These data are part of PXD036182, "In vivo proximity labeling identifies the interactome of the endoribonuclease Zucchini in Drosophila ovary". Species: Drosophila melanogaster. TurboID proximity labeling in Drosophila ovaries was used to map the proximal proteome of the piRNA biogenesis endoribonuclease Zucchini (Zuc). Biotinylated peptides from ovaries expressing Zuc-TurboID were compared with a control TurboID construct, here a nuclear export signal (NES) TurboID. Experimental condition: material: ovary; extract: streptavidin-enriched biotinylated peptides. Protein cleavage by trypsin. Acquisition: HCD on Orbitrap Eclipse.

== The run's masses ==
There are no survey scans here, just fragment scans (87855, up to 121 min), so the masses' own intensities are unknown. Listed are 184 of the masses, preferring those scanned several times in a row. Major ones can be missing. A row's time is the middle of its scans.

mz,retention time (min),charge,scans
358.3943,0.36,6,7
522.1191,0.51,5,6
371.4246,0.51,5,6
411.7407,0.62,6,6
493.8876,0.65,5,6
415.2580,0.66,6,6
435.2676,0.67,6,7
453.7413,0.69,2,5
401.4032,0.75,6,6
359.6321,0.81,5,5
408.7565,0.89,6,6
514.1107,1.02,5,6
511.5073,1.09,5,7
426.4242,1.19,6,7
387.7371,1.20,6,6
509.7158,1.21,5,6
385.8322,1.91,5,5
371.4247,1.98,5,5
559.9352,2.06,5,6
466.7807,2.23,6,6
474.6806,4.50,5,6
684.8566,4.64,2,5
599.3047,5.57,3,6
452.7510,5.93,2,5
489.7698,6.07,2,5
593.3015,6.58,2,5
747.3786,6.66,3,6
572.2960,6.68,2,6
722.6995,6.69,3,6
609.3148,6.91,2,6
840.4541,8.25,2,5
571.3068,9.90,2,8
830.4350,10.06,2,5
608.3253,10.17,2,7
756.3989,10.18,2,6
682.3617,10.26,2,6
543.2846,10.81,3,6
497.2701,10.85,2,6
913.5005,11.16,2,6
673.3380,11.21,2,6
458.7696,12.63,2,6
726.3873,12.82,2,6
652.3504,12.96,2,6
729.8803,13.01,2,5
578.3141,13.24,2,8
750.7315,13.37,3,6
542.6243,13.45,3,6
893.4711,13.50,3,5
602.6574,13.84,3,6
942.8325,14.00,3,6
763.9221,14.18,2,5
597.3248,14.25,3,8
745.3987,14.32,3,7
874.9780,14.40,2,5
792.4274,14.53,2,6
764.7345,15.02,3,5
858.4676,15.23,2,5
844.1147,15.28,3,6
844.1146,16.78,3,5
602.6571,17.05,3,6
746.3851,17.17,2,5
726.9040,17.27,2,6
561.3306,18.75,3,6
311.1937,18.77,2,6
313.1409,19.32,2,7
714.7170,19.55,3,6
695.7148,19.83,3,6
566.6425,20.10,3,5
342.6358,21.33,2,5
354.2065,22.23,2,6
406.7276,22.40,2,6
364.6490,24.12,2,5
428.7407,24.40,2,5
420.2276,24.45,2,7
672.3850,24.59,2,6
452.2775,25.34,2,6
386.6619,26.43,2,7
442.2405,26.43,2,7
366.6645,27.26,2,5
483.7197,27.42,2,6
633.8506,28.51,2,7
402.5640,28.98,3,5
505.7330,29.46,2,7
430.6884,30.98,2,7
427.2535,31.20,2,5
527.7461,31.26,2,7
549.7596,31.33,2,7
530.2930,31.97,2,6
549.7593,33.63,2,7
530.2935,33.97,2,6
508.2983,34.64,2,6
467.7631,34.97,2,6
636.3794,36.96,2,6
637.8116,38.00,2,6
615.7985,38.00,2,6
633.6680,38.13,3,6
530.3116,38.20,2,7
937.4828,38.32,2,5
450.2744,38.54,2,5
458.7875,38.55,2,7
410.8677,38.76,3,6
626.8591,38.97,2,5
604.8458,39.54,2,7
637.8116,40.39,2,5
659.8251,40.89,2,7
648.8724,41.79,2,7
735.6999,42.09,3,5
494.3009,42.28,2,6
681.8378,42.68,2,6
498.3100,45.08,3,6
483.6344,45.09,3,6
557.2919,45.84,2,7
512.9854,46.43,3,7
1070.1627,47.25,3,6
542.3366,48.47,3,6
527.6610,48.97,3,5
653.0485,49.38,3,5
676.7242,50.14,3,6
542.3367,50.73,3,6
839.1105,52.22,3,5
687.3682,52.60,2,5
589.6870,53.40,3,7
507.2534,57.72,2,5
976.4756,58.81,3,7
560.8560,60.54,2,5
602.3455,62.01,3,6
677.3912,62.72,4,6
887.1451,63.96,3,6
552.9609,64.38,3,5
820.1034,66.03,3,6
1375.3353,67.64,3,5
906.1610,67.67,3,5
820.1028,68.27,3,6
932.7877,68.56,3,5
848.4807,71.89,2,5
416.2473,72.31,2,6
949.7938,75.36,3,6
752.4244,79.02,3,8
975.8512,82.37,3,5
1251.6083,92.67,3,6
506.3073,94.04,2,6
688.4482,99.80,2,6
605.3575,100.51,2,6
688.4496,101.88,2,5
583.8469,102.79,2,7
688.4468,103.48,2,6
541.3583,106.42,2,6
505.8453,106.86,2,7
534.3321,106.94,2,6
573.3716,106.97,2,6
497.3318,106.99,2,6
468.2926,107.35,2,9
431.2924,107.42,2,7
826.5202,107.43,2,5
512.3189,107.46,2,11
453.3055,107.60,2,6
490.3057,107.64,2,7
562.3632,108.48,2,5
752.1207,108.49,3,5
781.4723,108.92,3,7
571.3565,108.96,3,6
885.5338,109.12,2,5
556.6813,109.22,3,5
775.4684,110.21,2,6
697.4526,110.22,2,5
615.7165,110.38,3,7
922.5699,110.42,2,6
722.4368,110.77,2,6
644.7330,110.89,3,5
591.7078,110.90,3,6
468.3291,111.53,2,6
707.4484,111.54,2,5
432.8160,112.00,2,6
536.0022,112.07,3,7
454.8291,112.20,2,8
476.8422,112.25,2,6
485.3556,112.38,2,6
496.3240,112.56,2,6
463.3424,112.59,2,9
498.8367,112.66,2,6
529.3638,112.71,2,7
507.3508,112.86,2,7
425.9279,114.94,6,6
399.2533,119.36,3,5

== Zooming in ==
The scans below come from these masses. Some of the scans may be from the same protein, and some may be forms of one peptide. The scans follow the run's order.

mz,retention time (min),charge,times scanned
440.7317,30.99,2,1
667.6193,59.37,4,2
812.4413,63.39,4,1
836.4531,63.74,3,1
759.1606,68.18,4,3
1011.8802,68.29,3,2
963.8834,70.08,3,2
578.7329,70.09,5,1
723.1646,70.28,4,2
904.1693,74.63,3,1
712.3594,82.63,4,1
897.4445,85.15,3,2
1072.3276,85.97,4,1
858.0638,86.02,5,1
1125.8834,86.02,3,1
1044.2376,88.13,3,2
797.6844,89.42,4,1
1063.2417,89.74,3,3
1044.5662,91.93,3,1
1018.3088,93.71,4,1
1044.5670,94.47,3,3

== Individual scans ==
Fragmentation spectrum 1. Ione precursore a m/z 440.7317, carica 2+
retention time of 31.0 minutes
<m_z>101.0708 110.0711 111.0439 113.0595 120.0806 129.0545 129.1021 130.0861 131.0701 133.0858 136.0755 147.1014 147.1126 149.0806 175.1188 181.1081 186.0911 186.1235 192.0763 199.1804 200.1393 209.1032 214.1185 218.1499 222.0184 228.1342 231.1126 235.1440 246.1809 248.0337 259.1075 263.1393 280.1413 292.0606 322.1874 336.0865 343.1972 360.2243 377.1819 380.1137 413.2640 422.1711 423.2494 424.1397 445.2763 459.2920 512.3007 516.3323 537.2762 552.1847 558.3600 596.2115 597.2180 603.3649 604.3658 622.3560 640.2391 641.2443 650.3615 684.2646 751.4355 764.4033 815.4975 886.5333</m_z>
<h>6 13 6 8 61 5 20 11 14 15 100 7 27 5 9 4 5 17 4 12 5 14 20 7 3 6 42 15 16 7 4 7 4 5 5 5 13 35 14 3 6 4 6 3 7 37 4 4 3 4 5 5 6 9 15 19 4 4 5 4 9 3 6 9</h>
What it could be:
- (pyro)-QFYVNVK 98%
Source protein: Eukaryotic initiation factor 4A (eIF4A, Q02748)
Explained peaks: 147.1126 is y1 | 246.1809 is y2 | 360.2243 is y3 | 459.2920 is y4 | 622.3560 is y5 | 259.1075 is b2 | 422.1711 is b3 | 129.1021 is y1-H2O | 130.0861 is y1-NH3 | 343.1972 is y3-NH3 | 231.1126 is a2 | 186.1235 is int VN-CO | 214.1185 is int VN | 235.1440 is int YV-CO | 263.1393 is int YV | 377.1819 is int YVN | 101.0708 is imm Q | 120.0806 is imm F | 136.0755 is imm Y
Likely co-fragmented peptide: LIAHAGSLINLAK (3+, m/z 440.94): 218.1499 is y2 | 445.2763 is y4 | 558.3600 is y5 | 650.3615 is b7 | 815.4975 is y8 | 886.5333 is y9

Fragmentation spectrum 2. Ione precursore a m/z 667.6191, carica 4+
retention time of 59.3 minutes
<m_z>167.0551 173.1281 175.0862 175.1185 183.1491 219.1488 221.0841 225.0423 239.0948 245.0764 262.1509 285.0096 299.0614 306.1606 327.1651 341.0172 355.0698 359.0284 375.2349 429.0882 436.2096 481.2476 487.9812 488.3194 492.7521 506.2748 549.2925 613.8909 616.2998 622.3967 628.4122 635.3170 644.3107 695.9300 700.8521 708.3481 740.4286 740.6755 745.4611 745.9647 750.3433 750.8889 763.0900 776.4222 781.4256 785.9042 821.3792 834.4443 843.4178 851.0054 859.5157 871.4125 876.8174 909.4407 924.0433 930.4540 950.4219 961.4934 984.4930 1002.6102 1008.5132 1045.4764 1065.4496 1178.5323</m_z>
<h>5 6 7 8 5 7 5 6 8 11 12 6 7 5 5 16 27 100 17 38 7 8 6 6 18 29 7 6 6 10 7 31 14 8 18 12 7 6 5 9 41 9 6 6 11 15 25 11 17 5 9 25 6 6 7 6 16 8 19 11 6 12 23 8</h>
What it could be:
- KVLRTQYIKLFVLDEADEMLSR 99%
Source protein: Eukaryotic initiation factor 4A (eIF4A, Q02748)
Explained peaks: 175.1185 is y1 | 262.1509 is y2 | 375.2349 is y3 | 506.2748 is y4 | 635.3170 is y5 | 750.3433 is y6 | 821.3792 is y7 | 950.4219 is y8 | 1065.4496 is y9 | 1178.5323 is y10 | 1002.6102 is b8 | 622.3967 is b10++ | 695.9300 is b11++ | 745.4611 is b12++ | 859.5157 is b14++ | 924.0433 is b15++ | 851.0054 is b14-NH3++ | 488.3194 is int KLFV | 745.9647 is b12++ iso1

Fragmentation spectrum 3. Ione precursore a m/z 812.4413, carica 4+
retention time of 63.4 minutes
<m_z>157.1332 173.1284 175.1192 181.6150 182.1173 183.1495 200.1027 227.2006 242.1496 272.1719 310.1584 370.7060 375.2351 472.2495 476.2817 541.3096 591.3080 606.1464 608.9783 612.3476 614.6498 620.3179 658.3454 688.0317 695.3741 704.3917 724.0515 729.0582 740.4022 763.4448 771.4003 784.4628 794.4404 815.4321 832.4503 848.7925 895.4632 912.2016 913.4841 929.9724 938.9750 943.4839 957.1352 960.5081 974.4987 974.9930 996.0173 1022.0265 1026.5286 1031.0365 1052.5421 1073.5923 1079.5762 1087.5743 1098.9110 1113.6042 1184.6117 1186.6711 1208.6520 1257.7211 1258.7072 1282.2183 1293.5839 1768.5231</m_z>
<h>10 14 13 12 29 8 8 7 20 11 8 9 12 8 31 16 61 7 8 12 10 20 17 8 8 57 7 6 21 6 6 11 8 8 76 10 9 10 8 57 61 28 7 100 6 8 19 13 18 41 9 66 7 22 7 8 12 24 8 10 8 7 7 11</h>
What it could be:
- GRDVIAQAQSGTGKTATFSIAILQQIDTSIR 99%
Source protein: Eukaryotic initiation factor 4A (eIF4A, Q02748)
Explained peaks: 175.1192 is y1 | 375.2351 is y3 | 476.2817 is y4 | 591.3080 is y5 | 704.3917 is y6 | 832.4503 is y7 | 960.5081 is y8 | 1073.5923 is y9 | 1186.6711 is y10 | 1257.7211 is y11 | 541.3096 is b5 | 612.3476 is b6 | 740.4022 is b7 | 370.7060 is b7++ | 1026.5286 is b10 | 1184.6117 is b12 | 771.4003 is b16++ | 895.4632 is b18++ | 938.9750 is b19++ | 1031.0365 is b21++ | 1087.5743 is b22++ | 815.4321 is y7-NH3 | 943.4839 is y8-NH3 | 472.2495 is y8-NH3++ | 794.4404 is y14-NH3++ | 929.9724 is b19-H2O++ | 1022.0265 is b21-H2O++ | 200.1027 is int AQ | 242.1496 is int LQ

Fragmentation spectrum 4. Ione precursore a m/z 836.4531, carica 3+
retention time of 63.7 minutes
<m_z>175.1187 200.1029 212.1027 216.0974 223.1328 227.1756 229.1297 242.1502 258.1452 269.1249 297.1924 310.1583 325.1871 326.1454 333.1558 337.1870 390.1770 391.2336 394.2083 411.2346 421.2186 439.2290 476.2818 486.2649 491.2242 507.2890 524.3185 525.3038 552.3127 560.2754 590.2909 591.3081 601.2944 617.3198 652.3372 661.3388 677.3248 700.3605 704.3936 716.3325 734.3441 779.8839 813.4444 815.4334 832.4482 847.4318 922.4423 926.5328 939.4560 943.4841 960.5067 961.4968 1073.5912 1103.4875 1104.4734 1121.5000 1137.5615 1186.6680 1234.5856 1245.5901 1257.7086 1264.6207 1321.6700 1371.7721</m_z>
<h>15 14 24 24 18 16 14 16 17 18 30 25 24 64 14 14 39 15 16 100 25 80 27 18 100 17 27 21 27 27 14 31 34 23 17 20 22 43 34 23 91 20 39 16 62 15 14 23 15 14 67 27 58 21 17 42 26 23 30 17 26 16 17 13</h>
Compared with scan 3, the neutral mass is about 739.40 Da lighter. Recurring here: that scan's y4, y5, y6, y7, y8, y9, y10 and y11. Shifted by that mass, divided by the ion's charge: that scan's b21++ to 661.3388 (b14++ here).
What it could be:
- AQSGTGKTATFSIAILQQIDTSIR 90%
Source protein: Eukaryotic initiation factor 4A (eIF4A, Q02748)
Explained peaks: 175.1187 is y1 | 476.2818 is y4 | 591.3081 is y5 | 704.3936 is y6 | 832.4482 is y7 | 960.5067 is y8 | 1073.5912 is y9 | 1186.6680 is y10 | 1257.7086 is y11 | 200.1029 is b2 | 1137.5615 is b12 | 1321.6700 is b14 | 661.3388 is b14++ | 943.4841 is y8-NH3 | 269.1249 is b3-H2O | 326.1454 is b4-H2O | 560.2754 is b12-H2O++ | 652.3372 is b14-H2O++ | 216.0974 is int GTG

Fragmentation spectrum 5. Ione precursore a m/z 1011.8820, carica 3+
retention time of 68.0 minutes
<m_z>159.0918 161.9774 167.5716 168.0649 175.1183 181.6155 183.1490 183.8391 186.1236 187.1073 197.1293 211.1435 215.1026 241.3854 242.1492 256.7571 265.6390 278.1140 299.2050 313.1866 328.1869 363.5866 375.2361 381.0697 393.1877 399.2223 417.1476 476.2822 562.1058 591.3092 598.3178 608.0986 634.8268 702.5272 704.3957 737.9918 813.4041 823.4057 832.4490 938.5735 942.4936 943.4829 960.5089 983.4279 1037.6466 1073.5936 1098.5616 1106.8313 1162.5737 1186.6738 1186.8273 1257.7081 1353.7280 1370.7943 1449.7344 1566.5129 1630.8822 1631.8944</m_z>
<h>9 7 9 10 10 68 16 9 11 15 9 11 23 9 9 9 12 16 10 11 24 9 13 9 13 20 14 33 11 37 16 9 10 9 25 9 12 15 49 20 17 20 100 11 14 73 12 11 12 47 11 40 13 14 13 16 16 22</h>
Relative to scan 3, the neutral mass is about 213.11 Da lighter. Shared peaks include scan 3's y4, y5, y6, y7, y8, y9, y10 and y11. Moved by the same mass: scan 3's b10 to 813.4041 (b8 here).
What it could be:
- DVIAQAQSGTGKTATFSIAILQQIDTSIR 99%
Source protein: Eukaryotic initiation factor 4A (eIF4A, Q02748)
Explained peaks: 175.1183 is y1 | 375.2361 is y3 | 476.2822 is y4 | 591.3092 is y5 | 704.3957 is y6 | 832.4490 is y7 | 960.5089 is y8 | 1073.5936 is y9 | 1186.6738 is y10 | 1257.7081 is y11 | 1370.7943 is y12 | 1353.7280 is y26++ | 215.1026 is b2 | 328.1869 is b3 | 399.2223 is b4 | 598.3178 is b6 | 813.4041 is b8 | 942.4936 is y8-H2O | 943.4829 is y8-NH3 | 823.4057 is b17-H2O++ | 187.1073 is a2 | 186.1236 is int GK | 242.1492 is int LQ | 313.1866 is int IAQ

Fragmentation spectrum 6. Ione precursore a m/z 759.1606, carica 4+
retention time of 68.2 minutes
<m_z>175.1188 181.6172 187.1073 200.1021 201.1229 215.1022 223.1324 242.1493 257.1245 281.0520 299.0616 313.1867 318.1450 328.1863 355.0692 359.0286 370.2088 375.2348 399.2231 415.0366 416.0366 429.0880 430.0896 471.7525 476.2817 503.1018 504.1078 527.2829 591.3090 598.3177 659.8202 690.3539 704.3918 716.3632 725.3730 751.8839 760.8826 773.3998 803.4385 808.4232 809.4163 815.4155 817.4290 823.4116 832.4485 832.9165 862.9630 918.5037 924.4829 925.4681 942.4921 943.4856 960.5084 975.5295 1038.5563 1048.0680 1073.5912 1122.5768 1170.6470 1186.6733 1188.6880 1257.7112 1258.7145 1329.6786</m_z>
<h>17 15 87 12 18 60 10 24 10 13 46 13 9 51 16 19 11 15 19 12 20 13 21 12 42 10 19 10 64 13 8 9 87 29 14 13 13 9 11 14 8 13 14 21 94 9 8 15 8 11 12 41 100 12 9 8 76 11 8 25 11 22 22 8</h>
Same neutral mass as scan 5, at another charge and at about the same time. Shared peaks include that scan's y4, y5, y6, y7, y8, y9, y10 and y11.
What it could be:
- DVIAQAQSGTGKTATFSIAILQQIDTSIR 99%
Source protein: Eukaryotic initiation factor 4A (eIF4A, Q02748)
Explained peaks: 175.1188 is y1 | 375.2348 is y3 | 476.2817 is y4 | 591.3090 is y5 | 704.3918 is y6 | 832.4485 is y7 | 960.5084 is y8 | 1073.5912 is y9 | 1186.6733 is y10 | 1257.7112 is y11 | 215.1022 is b2 | 328.1863 is b3 | 399.2231 is b4 | 527.2829 is b5 | 598.3177 is b6 | 924.4829 is b19++ | 942.4921 is y8-H2O | 943.4856 is y8-NH3 | 471.7525 is y8-H2O++ | 823.4116 is b17-H2O++ | 187.1073 is a2 | 200.1021 is int AQ | 201.1229 is int SI | 242.1493 is int LQ | 257.1245 is int QQ | 313.1867 is int IAQ | 370.2088 is int LQQ | 1258.7145 is y11 iso1

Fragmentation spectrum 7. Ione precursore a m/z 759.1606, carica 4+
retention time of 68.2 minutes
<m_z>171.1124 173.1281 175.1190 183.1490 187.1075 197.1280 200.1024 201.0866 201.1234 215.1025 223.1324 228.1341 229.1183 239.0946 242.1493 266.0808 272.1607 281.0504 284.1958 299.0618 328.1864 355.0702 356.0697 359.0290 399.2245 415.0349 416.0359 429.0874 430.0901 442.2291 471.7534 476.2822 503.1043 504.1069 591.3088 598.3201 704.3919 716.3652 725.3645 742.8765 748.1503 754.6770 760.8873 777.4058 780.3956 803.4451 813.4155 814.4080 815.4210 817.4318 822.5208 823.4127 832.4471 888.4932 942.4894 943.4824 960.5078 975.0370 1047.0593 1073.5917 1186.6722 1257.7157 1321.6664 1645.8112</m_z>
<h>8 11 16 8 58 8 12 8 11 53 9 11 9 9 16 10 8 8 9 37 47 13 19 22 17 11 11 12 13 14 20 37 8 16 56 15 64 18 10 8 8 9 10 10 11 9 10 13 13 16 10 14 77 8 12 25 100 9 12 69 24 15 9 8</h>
The same precursor as scan 6 and at about the same time. Shared peaks include scan 6's y4, y5, y6, y7, y8, y9, y10 and y11.
What it could be:
- DVIAQAQSGTGKTATFSIAILQQIDTSIR 99%
Source protein: Eukaryotic initiation factor 4A (eIF4A, Q02748)
Explained peaks: 175.1190 is y1 | 476.2822 is y4 | 591.3088 is y5 | 704.3919 is y6 | 832.4471 is y7 | 960.5078 is y8 | 1073.5917 is y9 | 1186.6722 is y10 | 1257.7157 is y11 | 215.1025 is b2 | 328.1864 is b3 | 399.2245 is b4 | 598.3201 is b6 | 813.4155 is b8 | 815.4210 is y7-NH3 | 942.4894 is y8-H2O | 943.4824 is y8-NH3 | 471.7534 is y8-H2O++ | 780.3956 is b16-NH3++ | 1645.8112 is b17-H2O | 823.4127 is b17-H2O++ | 187.1075 is a2 | 173.1281 is int SI-CO | 200.1024 is int AQ | 201.1234 is int SI | 229.1183 is int ID | 242.1493 is int LQ | 272.1607 is int SIA | 284.1958 is int VIA

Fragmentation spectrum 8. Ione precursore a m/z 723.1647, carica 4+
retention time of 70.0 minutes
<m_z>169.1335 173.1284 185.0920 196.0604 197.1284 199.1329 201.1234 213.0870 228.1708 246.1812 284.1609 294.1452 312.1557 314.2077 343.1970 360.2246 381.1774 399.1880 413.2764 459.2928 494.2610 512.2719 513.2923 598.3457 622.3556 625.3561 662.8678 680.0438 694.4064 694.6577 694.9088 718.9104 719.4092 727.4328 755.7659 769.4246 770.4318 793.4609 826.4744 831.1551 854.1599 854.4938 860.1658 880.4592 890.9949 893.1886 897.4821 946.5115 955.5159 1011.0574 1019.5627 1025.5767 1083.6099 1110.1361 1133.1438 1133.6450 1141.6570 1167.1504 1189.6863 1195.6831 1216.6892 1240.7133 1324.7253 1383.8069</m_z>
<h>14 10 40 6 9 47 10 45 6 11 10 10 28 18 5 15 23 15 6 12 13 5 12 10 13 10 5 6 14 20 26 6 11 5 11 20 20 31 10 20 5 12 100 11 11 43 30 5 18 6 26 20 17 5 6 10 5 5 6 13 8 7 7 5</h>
Relative to scan 1, the neutral mass is about 2009.18 Da heavier. Recurring here: scan 1's y2, y3, y4 and y5.
What it could be:
- DPVSILVKKEELTLEGIKQFYVNVK 99%
Source protein: Eukaryotic initiation factor 4A (eIF4A, Q02748)
Explained peaks: 246.1812 is y2 | 360.2246 is y3 | 459.2928 is y4 | 622.3556 is y5 | 769.4246 is y6 | 897.4821 is y7 | 1025.5767 is y8 | 513.2923 is y8++ | 1195.6831 is y10 | 598.3457 is y10++ | 1324.7253 is y11 | 662.8678 is y11++ | 719.4092 is y12++ | 826.4744 is y14++ | 890.9949 is y15++ | 955.5159 is y16++ | 1019.5627 is y17++ | 680.0438 is y17+++ | 1083.6099 is y18++ | 1133.1438 is y19++ | 755.7659 is y19+++ | 1189.6863 is y20++ | 793.4609 is y20+++ | 831.1551 is y21+++ | 860.1658 is y22+++ | 893.1886 is y23+++ | 694.4064 is y24++++ | 213.0870 is b2 | 312.1557 is b3 | 399.1880 is b4 | 512.2719 is b5 | 625.3561 is b6 | 228.1708 is y2-H2O | 343.1970 is y3-NH3 | 880.4592 is y7-NH3 | 946.5115 is y16-H2O++ | 1011.0574 is y17-NH3++ | 294.1452 is b3-H2O | 381.1774 is b4-H2O | 494.2610 is b5-H2O | 185.0920 is a2 | 284.1609 is a3 | 718.9104 is precursor-NH3++++ | 169.1335 is int PV-CO | 173.1284 is int SI-CO | 197.1284 is int PV | 201.1234 is int SI | 314.2077 is int SIL | 413.2764 is int VSIL | 694.6577 is y24++++ iso1 | 694.9088 is y24++++ iso2 | 1133.6450 is y19++ iso1

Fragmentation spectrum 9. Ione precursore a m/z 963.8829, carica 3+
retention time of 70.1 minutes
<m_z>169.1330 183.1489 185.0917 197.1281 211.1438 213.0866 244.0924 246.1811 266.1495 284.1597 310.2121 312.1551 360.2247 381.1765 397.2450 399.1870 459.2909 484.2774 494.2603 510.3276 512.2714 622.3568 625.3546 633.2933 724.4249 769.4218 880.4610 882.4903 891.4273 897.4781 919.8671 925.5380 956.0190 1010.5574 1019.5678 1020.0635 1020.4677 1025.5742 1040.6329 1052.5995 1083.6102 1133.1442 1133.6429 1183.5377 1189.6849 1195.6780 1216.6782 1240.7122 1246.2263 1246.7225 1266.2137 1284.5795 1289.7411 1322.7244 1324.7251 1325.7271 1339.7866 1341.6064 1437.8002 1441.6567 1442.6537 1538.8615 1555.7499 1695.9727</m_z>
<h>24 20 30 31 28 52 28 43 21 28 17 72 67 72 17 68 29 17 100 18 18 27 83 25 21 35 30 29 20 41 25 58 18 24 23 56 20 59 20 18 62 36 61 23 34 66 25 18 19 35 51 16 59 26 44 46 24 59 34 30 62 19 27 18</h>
The same neutral mass as scan 8, at another charge and at about the same time. The peaks in common include scan 8's y7, y8, y10, y11, y17++, y18++, y19++ and y20++.
What it could be:
- DPVSILVKKEELTLEGIKQFYVNVK 99%
Source protein: Eukaryotic initiation factor 4A (eIF4A, Q02748)
Explained peaks: 246.1811 is y2 | 360.2247 is y3 | 459.2909 is y4 | 622.3568 is y5 | 769.4218 is y6 | 897.4781 is y7 | 1025.5742 is y8 | 1195.6780 is y10 | 1324.7251 is y11 | 1437.8002 is y12 | 1538.8615 is y13 | 1019.5678 is y17++ | 1083.6102 is y18++ | 1133.1442 is y19++ | 1189.6849 is y20++ | 1246.2263 is y21++ | 1289.7411 is y22++ | 925.5380 is y24+++ | 213.0866 is b2 | 312.1551 is b3 | 399.1870 is b4 | 512.2714 is b5 | 625.3546 is b6 | 724.4249 is b7 | 1322.7244 is b23++ | 880.4610 is y7-NH3 | 882.4903 is y15-NH3++ | 1010.5574 is y17-H2O++ | 381.1765 is b4-H2O | 494.2603 is b5-H2O | 1052.5995 is b19-NH3++ | 185.0917 is a2 | 284.1597 is a3 | 484.2774 is a5 | 169.1330 is int PV-CO | 197.1281 is int PV | 397.2450 is int PVSI | 510.3276 is int PVSIL | 1133.6429 is y19++ iso1 | 1246.7225 is y21++ iso1 | 1325.7271 is y11 iso1

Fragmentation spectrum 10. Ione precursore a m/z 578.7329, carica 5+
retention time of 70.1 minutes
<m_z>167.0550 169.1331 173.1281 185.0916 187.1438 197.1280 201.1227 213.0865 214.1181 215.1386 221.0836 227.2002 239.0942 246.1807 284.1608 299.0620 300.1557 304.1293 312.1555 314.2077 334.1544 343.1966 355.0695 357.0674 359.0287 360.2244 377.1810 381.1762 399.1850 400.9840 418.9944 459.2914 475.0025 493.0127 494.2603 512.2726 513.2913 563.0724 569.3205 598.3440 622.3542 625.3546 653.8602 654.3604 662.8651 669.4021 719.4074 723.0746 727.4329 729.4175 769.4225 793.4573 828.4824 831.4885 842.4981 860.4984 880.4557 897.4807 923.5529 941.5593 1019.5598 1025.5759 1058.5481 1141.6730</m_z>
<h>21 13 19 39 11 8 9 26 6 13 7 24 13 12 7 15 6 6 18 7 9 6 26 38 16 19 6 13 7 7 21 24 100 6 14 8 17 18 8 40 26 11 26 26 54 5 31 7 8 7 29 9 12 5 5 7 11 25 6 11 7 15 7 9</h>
The same neutral mass as scan 9, at another charge and at about the same time. Shared peaks include that scan's y2, y3, y4, y5, y6, y7, y8 and y17++.
What it could be:
- DPVSILVKKEELTLEGIKQFYVNVK 99%
Source protein: Eukaryotic initiation factor 4A (eIF4A, Q02748)
Explained peaks: 246.1807 is y2 | 360.2244 is y3 | 459.2914 is y4 | 622.3542 is y5 | 769.4225 is y6 | 897.4807 is y7 | 1025.5759 is y8 | 513.2913 is y8++ | 598.3440 is y10++ | 662.8651 is y11++ | 719.4074 is y12++ | 1019.5598 is y17++ | 793.4573 is y20+++ | 213.0865 is b2 | 312.1555 is b3 | 399.1850 is b4 | 512.2726 is b5 | 625.3546 is b6 | 343.1966 is y3-NH3 | 880.4557 is y7-NH3 | 653.8602 is y11-H2O++ | 381.1762 is b4-H2O | 494.2603 is b5-H2O | 185.0916 is a2 | 284.1608 is a3 | 169.1331 is int PV-CO | 173.1281 is int SI-CO | 187.1438 is int LT-CO | 197.1280 is int PV | 201.1227 is int SI | 214.1181 is int VN | 215.1386 is int LT | 300.1557 is int LEG | 314.2077 is int SIL | 377.1810 is int YVN | 654.3604 is y11-H2O++ iso1

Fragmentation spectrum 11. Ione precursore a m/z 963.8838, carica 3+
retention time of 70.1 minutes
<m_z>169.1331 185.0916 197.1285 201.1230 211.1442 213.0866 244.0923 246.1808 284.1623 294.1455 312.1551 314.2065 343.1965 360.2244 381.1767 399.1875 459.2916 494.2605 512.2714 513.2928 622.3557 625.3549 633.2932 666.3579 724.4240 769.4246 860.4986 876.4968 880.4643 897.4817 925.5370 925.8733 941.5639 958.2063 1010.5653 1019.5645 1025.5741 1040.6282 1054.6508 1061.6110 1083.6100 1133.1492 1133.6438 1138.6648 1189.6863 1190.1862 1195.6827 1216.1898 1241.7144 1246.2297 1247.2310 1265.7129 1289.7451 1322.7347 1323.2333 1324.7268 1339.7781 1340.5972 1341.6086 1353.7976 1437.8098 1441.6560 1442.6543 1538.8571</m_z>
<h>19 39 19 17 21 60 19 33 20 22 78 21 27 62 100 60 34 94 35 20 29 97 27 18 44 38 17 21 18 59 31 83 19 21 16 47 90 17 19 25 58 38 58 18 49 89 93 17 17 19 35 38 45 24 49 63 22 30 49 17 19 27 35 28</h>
Same neutral mass as scan 8, at another charge and at about the same time. The peaks in common include that scan's y8, y8++, y10, y11, y17++, y18++, y19++ and y20++.
What it could be:
- DPVSILVKKEELTLEGIKQFYVNVK 99%
Source protein: Eukaryotic initiation factor 4A (eIF4A, Q02748)
Explained peaks: 246.1808 is y2 | 360.2244 is y3 | 459.2916 is y4 | 622.3557 is y5 | 769.4246 is y6 | 897.4817 is y7 | 1025.5741 is y8 | 513.2928 is y8++ | 1138.6648 is y9 | 1195.6827 is y10 | 1324.7268 is y11 | 1437.8098 is y12 | 1538.8571 is y13 | 1019.5645 is y17++ | 1083.6100 is y18++ | 1133.1492 is y19++ | 1189.6863 is y20++ | 1246.2297 is y21++ | 1289.7451 is y22++ | 925.5370 is y24+++ | 213.0866 is b2 | 312.1551 is b3 | 399.1875 is b4 | 512.2714 is b5 | 625.3549 is b6 | 724.4240 is b7 | 876.4968 is b16++ | 1265.7129 is b22++ | 1322.7347 is b23++ | 343.1965 is y3-NH3 | 880.4643 is y7-NH3 | 1010.5653 is y17-H2O++ | 294.1455 is b3-H2O | 381.1767 is b4-H2O | 494.2605 is b5-H2O | 185.0916 is a2 | 284.1623 is a3 | 958.2063 is precursor-NH3+++ | 169.1331 is int PV-CO | 197.1285 is int PV | 201.1230 is int SI | 314.2065 is int SIL | 925.8733 is y24+++ iso1 | 1133.6438 is y19++ iso1 | 1190.1862 is y20++ iso1 | 1323.2333 is b23++ iso1

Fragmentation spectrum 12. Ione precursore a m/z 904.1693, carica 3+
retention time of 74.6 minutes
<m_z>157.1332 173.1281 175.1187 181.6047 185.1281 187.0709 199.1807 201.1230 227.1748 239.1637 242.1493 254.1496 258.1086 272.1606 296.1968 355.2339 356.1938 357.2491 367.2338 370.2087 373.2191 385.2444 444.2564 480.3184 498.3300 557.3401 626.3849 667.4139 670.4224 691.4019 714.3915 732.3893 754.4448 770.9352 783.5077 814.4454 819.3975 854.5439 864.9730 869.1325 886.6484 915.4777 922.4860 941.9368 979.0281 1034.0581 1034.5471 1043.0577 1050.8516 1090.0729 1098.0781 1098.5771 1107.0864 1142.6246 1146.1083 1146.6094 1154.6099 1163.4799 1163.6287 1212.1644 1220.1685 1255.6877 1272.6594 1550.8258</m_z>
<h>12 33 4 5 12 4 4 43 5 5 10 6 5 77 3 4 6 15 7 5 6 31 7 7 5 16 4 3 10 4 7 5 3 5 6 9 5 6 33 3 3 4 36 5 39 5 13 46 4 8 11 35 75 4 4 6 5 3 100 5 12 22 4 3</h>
What it could be:
- SIAILQQIDTSIREC(cam)QALILAPTR 99%
Source protein: Eukaryotic initiation factor 4A (eIF4A, Q02748)
Explained peaks: 175.1187 is y1 | 373.2191 is y3 | 444.2564 is y4 | 557.3401 is y5 | 670.4224 is y6 | 783.5077 is y7 | 854.5439 is y8 | 1142.6246 is y10 | 714.3915 is y12++ | 770.9352 is y13++ | 814.4454 is y14++ | 864.9730 is y15++ | 922.4860 is y16++ | 979.0281 is y17++ | 1043.0577 is y18++ | 1107.0864 is y19++ | 1163.6287 is y20++ | 1220.1685 is y21++ | 1255.6877 is y22++ | 201.1230 is b2 | 272.1606 is b3 | 385.2444 is b4 | 498.3300 is b5 | 626.3849 is b6 | 754.4448 is b7 | 356.1938 is y3-NH3 | 1034.0581 is y18-H2O++ | 1034.5471 is y18-NH3++ | 1098.0781 is y19-H2O++ | 1098.5771 is y19-NH3++ | 254.1496 is b3-H2O | 367.2338 is b4-H2O | 480.3184 is b5-H2O | 173.1281 is a2 | 357.2491 is a4 | 157.1332 is int IA-CO | 185.1281 is int IA | 199.1807 is int IL-CO | 227.1748 is int IL | 242.1493 is int LQ | 355.2339 is int ILQ | 370.2087 is int LQQ

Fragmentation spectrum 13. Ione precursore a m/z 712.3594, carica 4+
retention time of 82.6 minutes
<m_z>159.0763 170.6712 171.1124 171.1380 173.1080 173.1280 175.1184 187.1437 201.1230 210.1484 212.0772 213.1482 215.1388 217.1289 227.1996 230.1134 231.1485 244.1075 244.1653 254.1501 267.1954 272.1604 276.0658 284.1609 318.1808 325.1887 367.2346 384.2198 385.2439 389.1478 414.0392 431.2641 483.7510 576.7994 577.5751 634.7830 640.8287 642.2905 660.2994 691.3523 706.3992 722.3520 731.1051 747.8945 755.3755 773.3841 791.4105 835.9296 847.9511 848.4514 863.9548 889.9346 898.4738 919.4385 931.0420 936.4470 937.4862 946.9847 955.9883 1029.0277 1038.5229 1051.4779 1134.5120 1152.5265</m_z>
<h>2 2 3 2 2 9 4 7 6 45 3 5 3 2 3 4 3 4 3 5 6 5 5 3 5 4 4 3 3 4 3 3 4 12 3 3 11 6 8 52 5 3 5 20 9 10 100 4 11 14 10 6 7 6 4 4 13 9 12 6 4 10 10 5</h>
What it could be:
- LGTLC(cam)DLYDTLSITQSVIFC(cam)NTRR 99%
Source protein: Eukaryotic initiation factor 4A (eIF4A, Q02748)
Explained peaks: 175.1184 is y1 | 483.7510 is y7++ | 576.7994 is y9++ | 640.8287 is y10++ | 691.3523 is y11++ | 747.8945 is y12++ | 791.4105 is y13++ | 847.9511 is y14++ | 898.4738 is y15++ | 955.9883 is y16++ | 171.1124 is b2 | 272.1604 is b3 | 385.2439 is b4 | 660.2994 is b6 | 773.3841 is b7 | 936.4470 is b8 | 1051.4779 is b9 | 1152.5265 is b10 | 946.9847 is y16-H2O++ | 254.1501 is b3-H2O | 367.2346 is b4-H2O | 642.2905 is b6-H2O | 755.3755 is b7-H2O | 1134.5120 is b10-H2O | 244.1653 is a3 | 159.0763 is int GT | 173.1280 is int LS-CO | 187.1437 is int TL-CO | 201.1230 is int LS | 215.1388 is int TL | 230.1134 is int TQ | 276.0658 is int C(cam)D | 389.1478 is int LC(cam)D | 848.4514 is y14++ iso1

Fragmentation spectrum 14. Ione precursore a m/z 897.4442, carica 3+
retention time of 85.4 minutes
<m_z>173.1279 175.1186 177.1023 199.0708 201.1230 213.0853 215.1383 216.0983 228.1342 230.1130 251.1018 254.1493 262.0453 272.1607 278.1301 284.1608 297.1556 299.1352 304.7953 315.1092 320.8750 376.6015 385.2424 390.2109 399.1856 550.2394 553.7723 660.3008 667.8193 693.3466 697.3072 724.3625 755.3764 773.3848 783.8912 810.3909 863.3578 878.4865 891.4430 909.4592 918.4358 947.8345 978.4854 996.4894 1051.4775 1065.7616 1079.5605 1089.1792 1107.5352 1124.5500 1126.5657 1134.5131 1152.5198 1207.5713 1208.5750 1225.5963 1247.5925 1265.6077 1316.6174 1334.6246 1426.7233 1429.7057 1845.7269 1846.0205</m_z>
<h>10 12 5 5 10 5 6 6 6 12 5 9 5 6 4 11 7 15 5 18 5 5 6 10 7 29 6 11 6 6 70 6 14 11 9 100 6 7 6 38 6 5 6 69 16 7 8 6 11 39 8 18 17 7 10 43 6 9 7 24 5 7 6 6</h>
Compared with scan 13, the neutral mass is about 156.10 Da lighter. Shared peaks include scan 13's b3, b4, b6, b7, b9, b10 and y1.
What it could be:
- LGTLC(cam)DLYDTLSITQSVIFC(cam)NTR 99%
Source protein: Eukaryotic initiation factor 4A (eIF4A, Q02748)
Explained peaks: 175.1186 is y1 | 390.2109 is y3 | 550.2394 is y4 | 697.3072 is y5 | 810.3909 is y6 | 909.4592 is y7 | 996.4894 is y8 | 1124.5500 is y9 | 1225.5963 is y10 | 272.1607 is b3 | 385.2424 is b4 | 660.3008 is b6 | 773.3848 is b7 | 1051.4775 is b9 | 1152.5198 is b10 | 1265.6077 is b11 | 978.4854 is y8-H2O | 553.7723 is y9-H2O++ | 1208.5750 is y10-NH3 | 254.1493 is b3-H2O | 755.3764 is b7-H2O | 918.4358 is b8-H2O | 1134.5131 is b10-H2O | 1247.5925 is b11-H2O | 1334.6246 is b12-H2O | 891.4430 is precursor-H2O+++ | 173.1279 is int LS-CO | 201.1230 is int LS | 215.1383 is int TL | 216.0983 is int QS | 230.1130 is int TQ

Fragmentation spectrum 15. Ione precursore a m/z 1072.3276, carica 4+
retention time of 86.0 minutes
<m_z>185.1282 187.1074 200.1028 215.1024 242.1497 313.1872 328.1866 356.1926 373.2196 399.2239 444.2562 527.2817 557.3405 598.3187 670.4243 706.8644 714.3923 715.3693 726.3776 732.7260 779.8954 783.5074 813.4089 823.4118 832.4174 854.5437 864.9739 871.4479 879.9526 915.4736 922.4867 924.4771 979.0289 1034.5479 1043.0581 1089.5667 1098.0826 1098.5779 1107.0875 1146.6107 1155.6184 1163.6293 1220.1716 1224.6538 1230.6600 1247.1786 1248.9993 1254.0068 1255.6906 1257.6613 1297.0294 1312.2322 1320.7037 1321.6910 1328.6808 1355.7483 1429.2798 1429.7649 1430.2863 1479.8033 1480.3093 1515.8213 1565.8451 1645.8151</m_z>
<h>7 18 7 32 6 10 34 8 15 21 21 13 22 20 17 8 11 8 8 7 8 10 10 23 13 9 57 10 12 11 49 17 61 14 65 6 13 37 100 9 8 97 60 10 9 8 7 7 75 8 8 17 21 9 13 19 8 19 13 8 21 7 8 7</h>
Compared with scan 5, this peptide measures about 1252.66 Da heavier. Shared peaks include that scan's b2, b3, b4, b6 and b8.
What it could be:
- DVIAQAQSGTGKTATFSIAILQQIDTSIREC(cam)QALILAPTR 99%
Source protein: Eukaryotic initiation factor 4A (eIF4A, Q02748)
Explained peaks: 373.2196 is y3 | 444.2562 is y4 | 557.3405 is y5 | 670.4243 is y6 | 783.5074 is y7 | 854.5437 is y8 | 714.3923 is y12++ | 864.9739 is y15++ | 922.4867 is y16++ | 979.0289 is y17++ | 1043.0581 is y18++ | 1107.0875 is y19++ | 1163.6293 is y20++ | 1220.1716 is y21++ | 1255.6906 is y22++ | 1312.2322 is y23++ | 1355.7483 is y24++ | 1429.2798 is y25++ | 1479.8033 is y26++ | 1565.8451 is y28++ | 1254.0068 is y35+++ | 215.1024 is b2 | 328.1866 is b3 | 399.2239 is b4 | 527.2817 is b5 | 598.3187 is b6 | 726.3776 is b7 | 813.4089 is b8 | 1328.6808 is b14 | 715.3693 is b15++ | 832.4174 is b17++ | 924.4771 is b19++ | 356.1926 is y3-NH3 | 1034.5479 is y18-NH3++ | 1098.0826 is y19-H2O++ | 1098.5779 is y19-NH3++ | 1247.1786 is y22-NH3++ | 779.8954 is b16-H2O++ | 1645.8151 is b17-H2O | 823.4118 is b17-H2O++ | 879.9526 is b18-H2O++ | 915.4736 is b19-H2O++ | 1321.6910 is b26-NH3++ | 187.1074 is a2 | 185.1282 is int IA | 200.1028 is int AQ | 242.1497 is int LQ | 313.1872 is int IAQ | 1480.3093 is y26++ iso1

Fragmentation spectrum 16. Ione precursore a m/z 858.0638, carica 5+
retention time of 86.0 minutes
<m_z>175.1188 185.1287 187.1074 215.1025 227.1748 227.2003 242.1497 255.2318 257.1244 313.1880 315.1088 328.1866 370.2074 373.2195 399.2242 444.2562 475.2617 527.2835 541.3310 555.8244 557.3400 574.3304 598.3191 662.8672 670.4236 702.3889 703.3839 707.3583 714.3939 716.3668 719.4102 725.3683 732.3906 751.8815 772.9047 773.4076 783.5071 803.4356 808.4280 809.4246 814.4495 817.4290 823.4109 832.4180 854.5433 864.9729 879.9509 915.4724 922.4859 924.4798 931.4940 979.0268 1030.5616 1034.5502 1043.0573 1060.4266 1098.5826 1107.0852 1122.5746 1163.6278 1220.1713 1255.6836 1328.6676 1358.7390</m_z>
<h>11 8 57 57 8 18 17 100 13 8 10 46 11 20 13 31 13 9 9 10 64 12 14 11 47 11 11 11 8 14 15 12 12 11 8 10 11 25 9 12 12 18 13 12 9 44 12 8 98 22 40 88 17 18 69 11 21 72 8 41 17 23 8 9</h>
The same neutral mass as scan 15, at another charge and at about the same time. The peaks in common include scan 15's y15++, y16++, y17++, y18++, y19++, y20++, y21++ and y22++.
What it could be:
- DVIAQAQSGTGKTATFSIAILQQIDTSIREC(cam)QALILAPTR 99%
Source protein: Eukaryotic initiation factor 4A (eIF4A, Q02748)
Explained peaks: 175.1188 is y1 | 373.2195 is y3 | 444.2562 is y4 | 557.3400 is y5 | 670.4236 is y6 | 783.5071 is y7 | 854.5433 is y8 | 714.3939 is y12++ | 814.4495 is y14++ | 864.9729 is y15++ | 922.4859 is y16++ | 979.0268 is y17++ | 1043.0573 is y18++ | 1107.0852 is y19++ | 1163.6278 is y20++ | 1220.1713 is y21++ | 1255.6836 is y22++ | 215.1025 is b2 | 328.1866 is b3 | 399.2242 is b4 | 527.2835 is b5 | 598.3191 is b6 | 1328.6676 is b14 | 832.4180 is b17++ | 924.4798 is b19++ | 1034.5502 is y18-NH3++ | 1098.5826 is y19-NH3++ | 823.4109 is b17-H2O++ | 879.9509 is b18-H2O++ | 915.4724 is b19-H2O++ | 187.1074 is a2 | 185.1287 is int IA | 227.1748 is int IL | 242.1497 is int LQ | 257.1244 is int QQ | 313.1880 is int IAQ | 370.2074 is int LQQ

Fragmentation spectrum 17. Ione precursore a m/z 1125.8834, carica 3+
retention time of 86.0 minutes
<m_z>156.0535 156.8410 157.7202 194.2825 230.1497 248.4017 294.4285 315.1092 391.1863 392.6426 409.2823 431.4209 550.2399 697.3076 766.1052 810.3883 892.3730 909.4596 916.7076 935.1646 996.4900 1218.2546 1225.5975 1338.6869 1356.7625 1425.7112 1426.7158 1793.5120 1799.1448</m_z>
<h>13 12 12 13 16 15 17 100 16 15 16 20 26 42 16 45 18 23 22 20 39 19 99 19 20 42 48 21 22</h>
Compared with scan 14, the neutral mass is about 685.32 Da heavier. Recurring here: that scan's y4, y5, y6, y7, y8 and y10.
What it could be:
- QENWKLGTLC(cam)DLYDTLSITQSVIFC(cam)NTR 90%
Source protein: Eukaryotic initiation factor 4A (eIF4A, Q02748)
Explained peaks: 550.2399 is y4 | 697.3076 is y5 | 810.3883 is y6 | 909.4596 is y7 | 996.4900 is y8 | 1225.5975 is y10 | 1338.6869 is y11 | 1425.7112 is y12 | 1426.7158 is y12 iso1

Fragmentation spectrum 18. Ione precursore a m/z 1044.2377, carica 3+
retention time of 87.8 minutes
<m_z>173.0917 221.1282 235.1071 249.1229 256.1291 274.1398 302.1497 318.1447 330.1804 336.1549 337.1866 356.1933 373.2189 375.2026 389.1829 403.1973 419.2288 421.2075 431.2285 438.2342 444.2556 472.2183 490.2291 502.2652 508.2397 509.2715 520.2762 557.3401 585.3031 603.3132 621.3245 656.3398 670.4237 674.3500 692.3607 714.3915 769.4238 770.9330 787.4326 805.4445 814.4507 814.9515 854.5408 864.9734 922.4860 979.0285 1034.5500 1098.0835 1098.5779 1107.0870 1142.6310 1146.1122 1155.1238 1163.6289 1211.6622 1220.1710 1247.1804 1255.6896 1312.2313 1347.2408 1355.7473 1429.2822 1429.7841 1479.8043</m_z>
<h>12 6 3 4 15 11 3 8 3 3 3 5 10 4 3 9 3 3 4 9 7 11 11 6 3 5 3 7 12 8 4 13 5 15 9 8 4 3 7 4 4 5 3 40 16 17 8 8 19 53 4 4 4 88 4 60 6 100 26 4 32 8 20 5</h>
Compared with scan 12, the neutral mass is about 420.21 Da heavier. Recurring here: that scan's y14++, y15++, y16++, y17++, y19++, y20++, y21++ and y22++. Moved by the same mass: that scan's b2 to 621.3245 (b6 here), b3 to 692.3607 (b7 here), b4 to 805.4445 (b8 here).
What it could be:
- TATFSIAILQQIDTSIREC(cam)QALILAPTR 99%
Source protein: Eukaryotic initiation factor 4A (eIF4A, Q02748)
Explained peaks: 373.2189 is y3 | 444.2556 is y4 | 557.3401 is y5 | 670.4237 is y6 | 854.5408 is y8 | 1142.6310 is y10 | 714.3915 is y12++ | 770.9330 is y13++ | 814.4507 is y14++ | 864.9734 is y15++ | 922.4860 is y16++ | 979.0285 is y17++ | 1107.0870 is y19++ | 1163.6289 is y20++ | 1220.1710 is y21++ | 1255.6896 is y22++ | 1312.2313 is y23++ | 1355.7473 is y24++ | 1429.2822 is y25++ | 1479.8043 is y26++ | 173.0917 is b2 | 274.1398 is b3 | 421.2075 is b4 | 508.2397 is b5 | 621.3245 is b6 | 692.3607 is b7 | 805.4445 is b8 | 356.1933 is y3-NH3 | 1034.5500 is y18-NH3++ | 1098.0835 is y19-H2O++ | 1098.5779 is y19-NH3++ | 1155.1238 is y20-NH3++ | 1211.6622 is y21-NH3++ | 1247.1804 is y22-NH3++ | 1347.2408 is y24-NH3++ | 256.1291 is b3-H2O | 403.1973 is b4-H2O | 490.2291 is b5-H2O | 603.3132 is b6-H2O | 674.3500 is b7-H2O | 787.4326 is b8-H2O | 221.1282 is int TF-CO | 235.1071 is int FS | 249.1229 is int TF | 318.1447 is int TFS-H2O | 336.1549 is int TFS | 419.2288 is int FSIA | 814.9515 is y14++ iso1 | 1429.7841 is y25++ iso1

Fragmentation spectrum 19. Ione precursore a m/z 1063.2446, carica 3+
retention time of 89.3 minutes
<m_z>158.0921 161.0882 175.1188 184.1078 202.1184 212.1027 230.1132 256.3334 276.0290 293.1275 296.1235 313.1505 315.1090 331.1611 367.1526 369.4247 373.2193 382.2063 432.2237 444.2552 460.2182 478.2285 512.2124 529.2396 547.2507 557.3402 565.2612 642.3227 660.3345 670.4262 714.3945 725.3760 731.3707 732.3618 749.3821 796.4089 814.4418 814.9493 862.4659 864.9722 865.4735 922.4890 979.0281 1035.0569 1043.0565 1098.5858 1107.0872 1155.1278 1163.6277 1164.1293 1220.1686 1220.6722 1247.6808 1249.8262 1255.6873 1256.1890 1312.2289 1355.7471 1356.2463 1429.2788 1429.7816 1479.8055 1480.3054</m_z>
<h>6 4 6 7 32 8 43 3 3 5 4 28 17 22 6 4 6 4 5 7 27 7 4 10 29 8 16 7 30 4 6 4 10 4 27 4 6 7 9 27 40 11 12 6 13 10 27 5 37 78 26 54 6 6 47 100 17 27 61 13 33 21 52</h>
Relative to scan 18, this peptide measures about 57.02 Da heavier. Shared peaks include that scan's y19++, y20++, y21++, y22++, y23++, y24++, y25++ and y26++. Moved by the same mass: scan 18's b2 to 230.1132, b3 to 331.1611, b4 to 478.2285, b5 to 565.2612, b7 to 749.3821.
What it could be:
- (cam)-TATFSIAILQQIDTSIREC(cam)QALILAPTR 70%
Source protein: Eukaryotic initiation factor 4A (eIF4A, Q02748), if the peptide is right
Explained peaks: 175.1188 is y1 | 373.2193 is y3 | 444.2552 is y4 | 557.3402 is y5 | 670.4262 is y6 | 714.3945 is y12++ | 814.4418 is y14++ | 864.9722 is y15++ | 922.4890 is y16++ | 979.0281 is y17++ | 1043.0565 is y18++ | 1107.0872 is y19++ | 1163.6277 is y20++ | 1220.1686 is y21++ | 1255.6873 is y22++ | 1312.2289 is y23++ | 1355.7471 is y24++ | 1429.2788 is y25++ | 1479.8055 is y26++ | 230.1132 is b2 | 331.1611 is b3 | 478.2285 is b4 | 565.2612 is b5 | 749.3821 is b7 | 862.4659 is b8 | 158.0921 is y1-NH3 | 212.1027 is b2-H2O | 313.1505 is b3-H2O | 460.2182 is b4-H2O | 547.2507 is b5-H2O | 660.3345 is b6-H2O | 731.3707 is b7-H2O | 202.1184 is a2 | 814.9493 is y14++ iso1 | 865.4735 is y15++ iso1 | 1164.1293 is y20++ iso1 | 1220.6722 is y21++ iso1 | 1256.1890 is y22++ iso1 | 1356.2463 is y24++ iso1 | 1429.7816 is y25++ iso1 | 1480.3054 is y26++ iso1

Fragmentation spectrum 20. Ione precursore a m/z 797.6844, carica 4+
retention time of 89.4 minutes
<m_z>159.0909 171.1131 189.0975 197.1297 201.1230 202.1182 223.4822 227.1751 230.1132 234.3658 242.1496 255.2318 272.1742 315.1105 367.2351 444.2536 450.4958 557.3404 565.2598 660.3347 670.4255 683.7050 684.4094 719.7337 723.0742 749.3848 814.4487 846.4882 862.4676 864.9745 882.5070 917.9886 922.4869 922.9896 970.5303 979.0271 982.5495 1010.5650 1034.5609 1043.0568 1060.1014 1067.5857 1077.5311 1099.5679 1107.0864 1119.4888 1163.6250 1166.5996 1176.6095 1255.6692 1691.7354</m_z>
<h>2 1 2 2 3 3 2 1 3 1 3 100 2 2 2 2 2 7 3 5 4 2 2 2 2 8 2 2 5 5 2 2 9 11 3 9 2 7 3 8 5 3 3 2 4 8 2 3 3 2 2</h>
Compared with scan 18, the neutral mass is about 57.02 Da heavier. The peaks in common include scan 18's y5, y6, y14++, y15++, y16++, y17++, y19++ and y20++. Moved by the same mass: that scan's b2 to 230.1132, b5 to 565.2598, b7 to 749.3848, b8 to 862.4676.
What it could be:
- (cam)-TATFSIAILQQIDTSIREC(cam)QALILAPTR 70%
Source protein: Eukaryotic initiation factor 4A (eIF4A, Q02748), if the peptide is right
Explained peaks: 444.2536 is y4 | 557.3404 is y5 | 670.4255 is y6 | 814.4487 is y14++ | 864.9745 is y15++ | 922.4869 is y16++ | 979.0271 is y17++ | 1043.0568 is y18++ | 1107.0864 is y19++ | 1163.6250 is y20++ | 230.1132 is b2 | 565.2598 is b5 | 749.3848 is b7 | 862.4676 is b8 | 660.3347 is b6-H2O | 202.1182 is a2 | 922.9896 is y16++ iso1

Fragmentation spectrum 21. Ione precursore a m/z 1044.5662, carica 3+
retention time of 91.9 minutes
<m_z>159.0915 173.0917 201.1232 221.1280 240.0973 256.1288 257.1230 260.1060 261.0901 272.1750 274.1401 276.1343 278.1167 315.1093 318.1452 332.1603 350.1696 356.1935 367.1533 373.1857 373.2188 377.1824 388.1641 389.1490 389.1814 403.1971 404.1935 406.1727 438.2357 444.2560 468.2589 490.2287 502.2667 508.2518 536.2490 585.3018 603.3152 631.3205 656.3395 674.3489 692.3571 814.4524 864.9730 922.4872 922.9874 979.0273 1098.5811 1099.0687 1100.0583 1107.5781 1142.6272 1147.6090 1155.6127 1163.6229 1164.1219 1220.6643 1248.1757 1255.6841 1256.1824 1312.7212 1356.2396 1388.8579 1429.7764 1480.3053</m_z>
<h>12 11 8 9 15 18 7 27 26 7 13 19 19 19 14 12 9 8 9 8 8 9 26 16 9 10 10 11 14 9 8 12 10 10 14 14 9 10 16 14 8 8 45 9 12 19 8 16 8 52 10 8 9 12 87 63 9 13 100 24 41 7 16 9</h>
Compared with scan 18, the neutral mass is about 0.99 Da heavier. Shared peaks include that scan's b7, y3, y4, y10, y14++, y15++, y16++ and y17++. Shifted by that mass, divided by the ion's charge: that scan's y19++ to 1107.5781, y20++ to 1164.1219, y21++ to 1220.6643, y22++ to 1256.1824, y23++ to 1312.7212.
What it could be:
- TATFSIAILQQ(deam)IDTSIREC(cam)QALILAPTR 50%
- TATFSIAILQ(deam)QIDTSIREC(cam)QALILAPTR 45%
Same sequence; the site is what is uncertain.
Source protein: Eukaryotic initiation factor 4A (eIF4A, Q02748)
Explained peaks for the first candidate: 373.2188 is y3 | 444.2560 is y4 | 1142.6272 is y10 | 814.4524 is y14++ | 864.9730 is y15++ | 922.4872 is y16++ | 979.0273 is y17++ | 1107.5781 is y19++ | 1164.1219 is y20++ | 1220.6643 is y21++ | 1256.1824 is y22++ | 1312.7212 is y23++ | 1356.2396 is y24++ | 1429.7764 is y25++ | 1480.3053 is y26++ | 173.0917 is b2 | 274.1401 is b3 | 692.3571 is b7 | 356.1935 is y3-NH3 | 1098.5811 is y19-H2O++ | 1099.0687 is y19-NH3++ | 1155.6127 is y20-NH3++ | 256.1288 is b3-H2O | 403.1971 is b4-H2O | 490.2287 is b5-H2O | 603.3152 is b6-H2O | 674.3489 is b7-H2O | 201.1232 is int SI | 922.9874 is y16++ iso1

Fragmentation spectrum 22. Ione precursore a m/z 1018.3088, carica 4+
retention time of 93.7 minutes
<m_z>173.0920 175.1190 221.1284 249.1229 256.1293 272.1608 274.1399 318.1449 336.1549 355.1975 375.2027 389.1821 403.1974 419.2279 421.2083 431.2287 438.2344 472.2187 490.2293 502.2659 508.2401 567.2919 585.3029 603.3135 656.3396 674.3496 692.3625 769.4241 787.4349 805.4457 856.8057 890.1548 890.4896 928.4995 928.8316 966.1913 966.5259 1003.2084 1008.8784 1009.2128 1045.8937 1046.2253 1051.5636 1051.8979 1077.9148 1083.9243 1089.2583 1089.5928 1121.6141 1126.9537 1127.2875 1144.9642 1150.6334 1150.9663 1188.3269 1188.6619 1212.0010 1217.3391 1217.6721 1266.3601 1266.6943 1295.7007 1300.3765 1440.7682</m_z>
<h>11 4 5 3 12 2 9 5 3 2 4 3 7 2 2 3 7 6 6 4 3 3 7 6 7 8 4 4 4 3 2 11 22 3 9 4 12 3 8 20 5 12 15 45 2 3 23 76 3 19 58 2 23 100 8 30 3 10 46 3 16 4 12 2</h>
Against scan 18, this peptide measures about 939.51 Da heavier. Recurring here: scan 18's b2, b3, b4, b5, b7 and b8.
What it could be:
- TATFSIAILQQIDTSIREC(cam)QALILAPTRELATQIQR 90%
Source protein: Eukaryotic initiation factor 4A (eIF4A, Q02748)
Explained peaks: 175.1190 is y1 | 890.1548 is y23+++ | 928.4995 is y24+++ | 966.1913 is y25+++ | 1008.8784 is y26+++ | 1051.5636 is y27+++ | 1089.2583 is y28+++ | 1126.9537 is y29+++ | 1150.6334 is y30+++ | 1188.3269 is y31+++ | 1217.3391 is y32+++ | 1266.3601 is y33+++ | 173.0920 is b2 | 274.1399 is b3 | 421.2083 is b4 | 508.2401 is b5 | 692.3625 is b7 | 805.4457 is b8 | 1295.7007 is y11-NH3 | 256.1293 is b3-H2O | 403.1974 is b4-H2O | 490.2293 is b5-H2O | 603.3135 is b6-H2O | 674.3496 is b7-H2O | 787.4349 is b8-H2O | 272.1608 is int SIA | 318.1449 is int TFS-H2O | 336.1549 is int TFS | 419.2279 is int FSIA | 890.4896 is y23+++ iso1 | 966.5259 is y25+++ iso1 | 1009.2128 is y26+++ iso1 | 1051.8979 is y27+++ iso1 | 1089.5928 is y28+++ iso1 | 1127.2875 is y29+++ iso1 | 1188.6619 is y31+++ iso1

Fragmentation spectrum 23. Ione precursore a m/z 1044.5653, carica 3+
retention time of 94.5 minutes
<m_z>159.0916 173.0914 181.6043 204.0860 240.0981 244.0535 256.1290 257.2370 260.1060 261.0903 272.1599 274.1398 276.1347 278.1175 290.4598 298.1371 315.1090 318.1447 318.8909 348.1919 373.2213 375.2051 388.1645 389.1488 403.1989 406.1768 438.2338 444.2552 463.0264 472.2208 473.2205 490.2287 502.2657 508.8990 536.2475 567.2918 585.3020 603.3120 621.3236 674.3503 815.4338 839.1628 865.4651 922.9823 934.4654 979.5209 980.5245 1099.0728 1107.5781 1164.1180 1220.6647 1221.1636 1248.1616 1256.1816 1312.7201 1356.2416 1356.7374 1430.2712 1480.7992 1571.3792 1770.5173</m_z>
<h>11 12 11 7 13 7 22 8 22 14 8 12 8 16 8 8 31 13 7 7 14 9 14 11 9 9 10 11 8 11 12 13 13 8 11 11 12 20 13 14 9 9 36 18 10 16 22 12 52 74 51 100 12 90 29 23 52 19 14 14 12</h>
Against scan 18, the neutral mass is about 0.98 Da heavier. Shared peaks include scan 18's b2, b3, b6, y3 and y4. Shifted by that mass, divided by the ion's charge: that scan's y15++ to 865.4651, y16++ to 922.9823, y17++ to 979.5209, y19++ to 1107.5781, y20++ to 1164.1180.
What it could be:
- TATFSIAILQQIDTSIREC(cam)Q(deam)ALILAPTR 80%
Source protein: Eukaryotic initiation factor 4A (eIF4A, Q02748), if the peptide is right
Explained peaks: 373.2213 is y3 | 444.2552 is y4 | 865.4651 is y15++ | 922.9823 is y16++ | 979.5209 is y17++ | 1107.5781 is y19++ | 1164.1180 is y20++ | 1220.6647 is y21++ | 1256.1816 is y22++ | 1312.7201 is y23++ | 1356.2416 is y24++ | 173.0914 is b2 | 274.1398 is b3 | 621.3236 is b6 | 1099.0728 is y19-NH3++ | 256.1290 is b3-H2O | 403.1989 is b4-H2O | 490.2287 is b5-H2O | 603.3120 is b6-H2O | 674.3503 is b7-H2O | 272.1599 is int SIA | 348.1919 is int FSI | 1221.1636 is y21++ iso1 | 1356.7374 is y24++ iso1

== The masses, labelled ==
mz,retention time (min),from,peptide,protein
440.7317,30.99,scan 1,(pyro)-QFYVNVK,eIF4A
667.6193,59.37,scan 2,KVLRTQYIKLFVLDEADEMLSR,eIF4A
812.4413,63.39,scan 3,GRDVIAQAQSGTGKTATFSIAILQQIDTSIR,eIF4A
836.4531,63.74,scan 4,AQSGTGKTATFSIAILQQIDTSIR,eIF4A
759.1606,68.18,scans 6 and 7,DVIAQAQSGTGKTATFSIAILQQIDTSIR,eIF4A
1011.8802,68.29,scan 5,DVIAQAQSGTGKTATFSIAILQQIDTSIR,eIF4A
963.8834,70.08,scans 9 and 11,DPVSILVKKEELTLEGIKQFYVNVK,eIF4A
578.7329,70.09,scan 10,DPVSILVKKEELTLEGIKQFYVNVK,eIF4A
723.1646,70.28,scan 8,DPVSILVKKEELTLEGIKQFYVNVK,eIF4A
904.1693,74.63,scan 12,SIAILQQIDTSIREC(cam)QALILAPTR,eIF4A
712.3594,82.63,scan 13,LGTLC(cam)DLYDTLSITQSVIFC(cam)NTRR,eIF4A
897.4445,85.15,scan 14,LGTLC(cam)DLYDTLSITQSVIFC(cam)NTR,eIF4A
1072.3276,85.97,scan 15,DVIAQAQSGTGKTATFSIAILQQIDTSIREC(cam)QALILAPTR,eIF4A
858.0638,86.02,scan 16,DVIAQAQSGTGKTATFSIAILQQIDTSIREC(cam)QALILAPTR,eIF4A
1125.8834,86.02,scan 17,QENWKLGTLC(cam)DLYDTLSITQSVIFC(cam)NTR,eIF4A
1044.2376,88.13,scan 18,TATFSIAILQQIDTSIREC(cam)QALILAPTR,eIF4A
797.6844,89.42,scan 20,(cam)-TATFSIAILQQIDTSIREC(cam)QALILAPTR (uncertain),"eIF4A, if the peptide is right"
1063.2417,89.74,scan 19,(cam)-TATFSIAILQQIDTSIREC(cam)QALILAPTR (uncertain),"eIF4A, if the peptide is right"
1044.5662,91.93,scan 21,TATFSIAILQQ(deam)IDTSIREC(cam)QALILAPTR (site uncertain),eIF4A
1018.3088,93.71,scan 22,TATFSIAILQQIDTSIREC(cam)QALILAPTRELATQIQR,eIF4A
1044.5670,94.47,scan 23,TATFSIAILQQIDTSIREC(cam)Q(deam)ALILAPTR (uncertain),"eIF4A, if the peptide is right"

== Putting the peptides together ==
- Scans 1, 2, 3, 4, 5, 6, 7, 8, 9, 10, 11, 12, 13, 14, 15, 16, 17, 18, 21 and 22: 13 peptides of Eukaryotic initiation factor 4A (eIF4A, Q02748). These scans cover residues 67-116, 166-187 and 227-280 of its 403 residues. Scans 19, 20 and 23 may belong here too.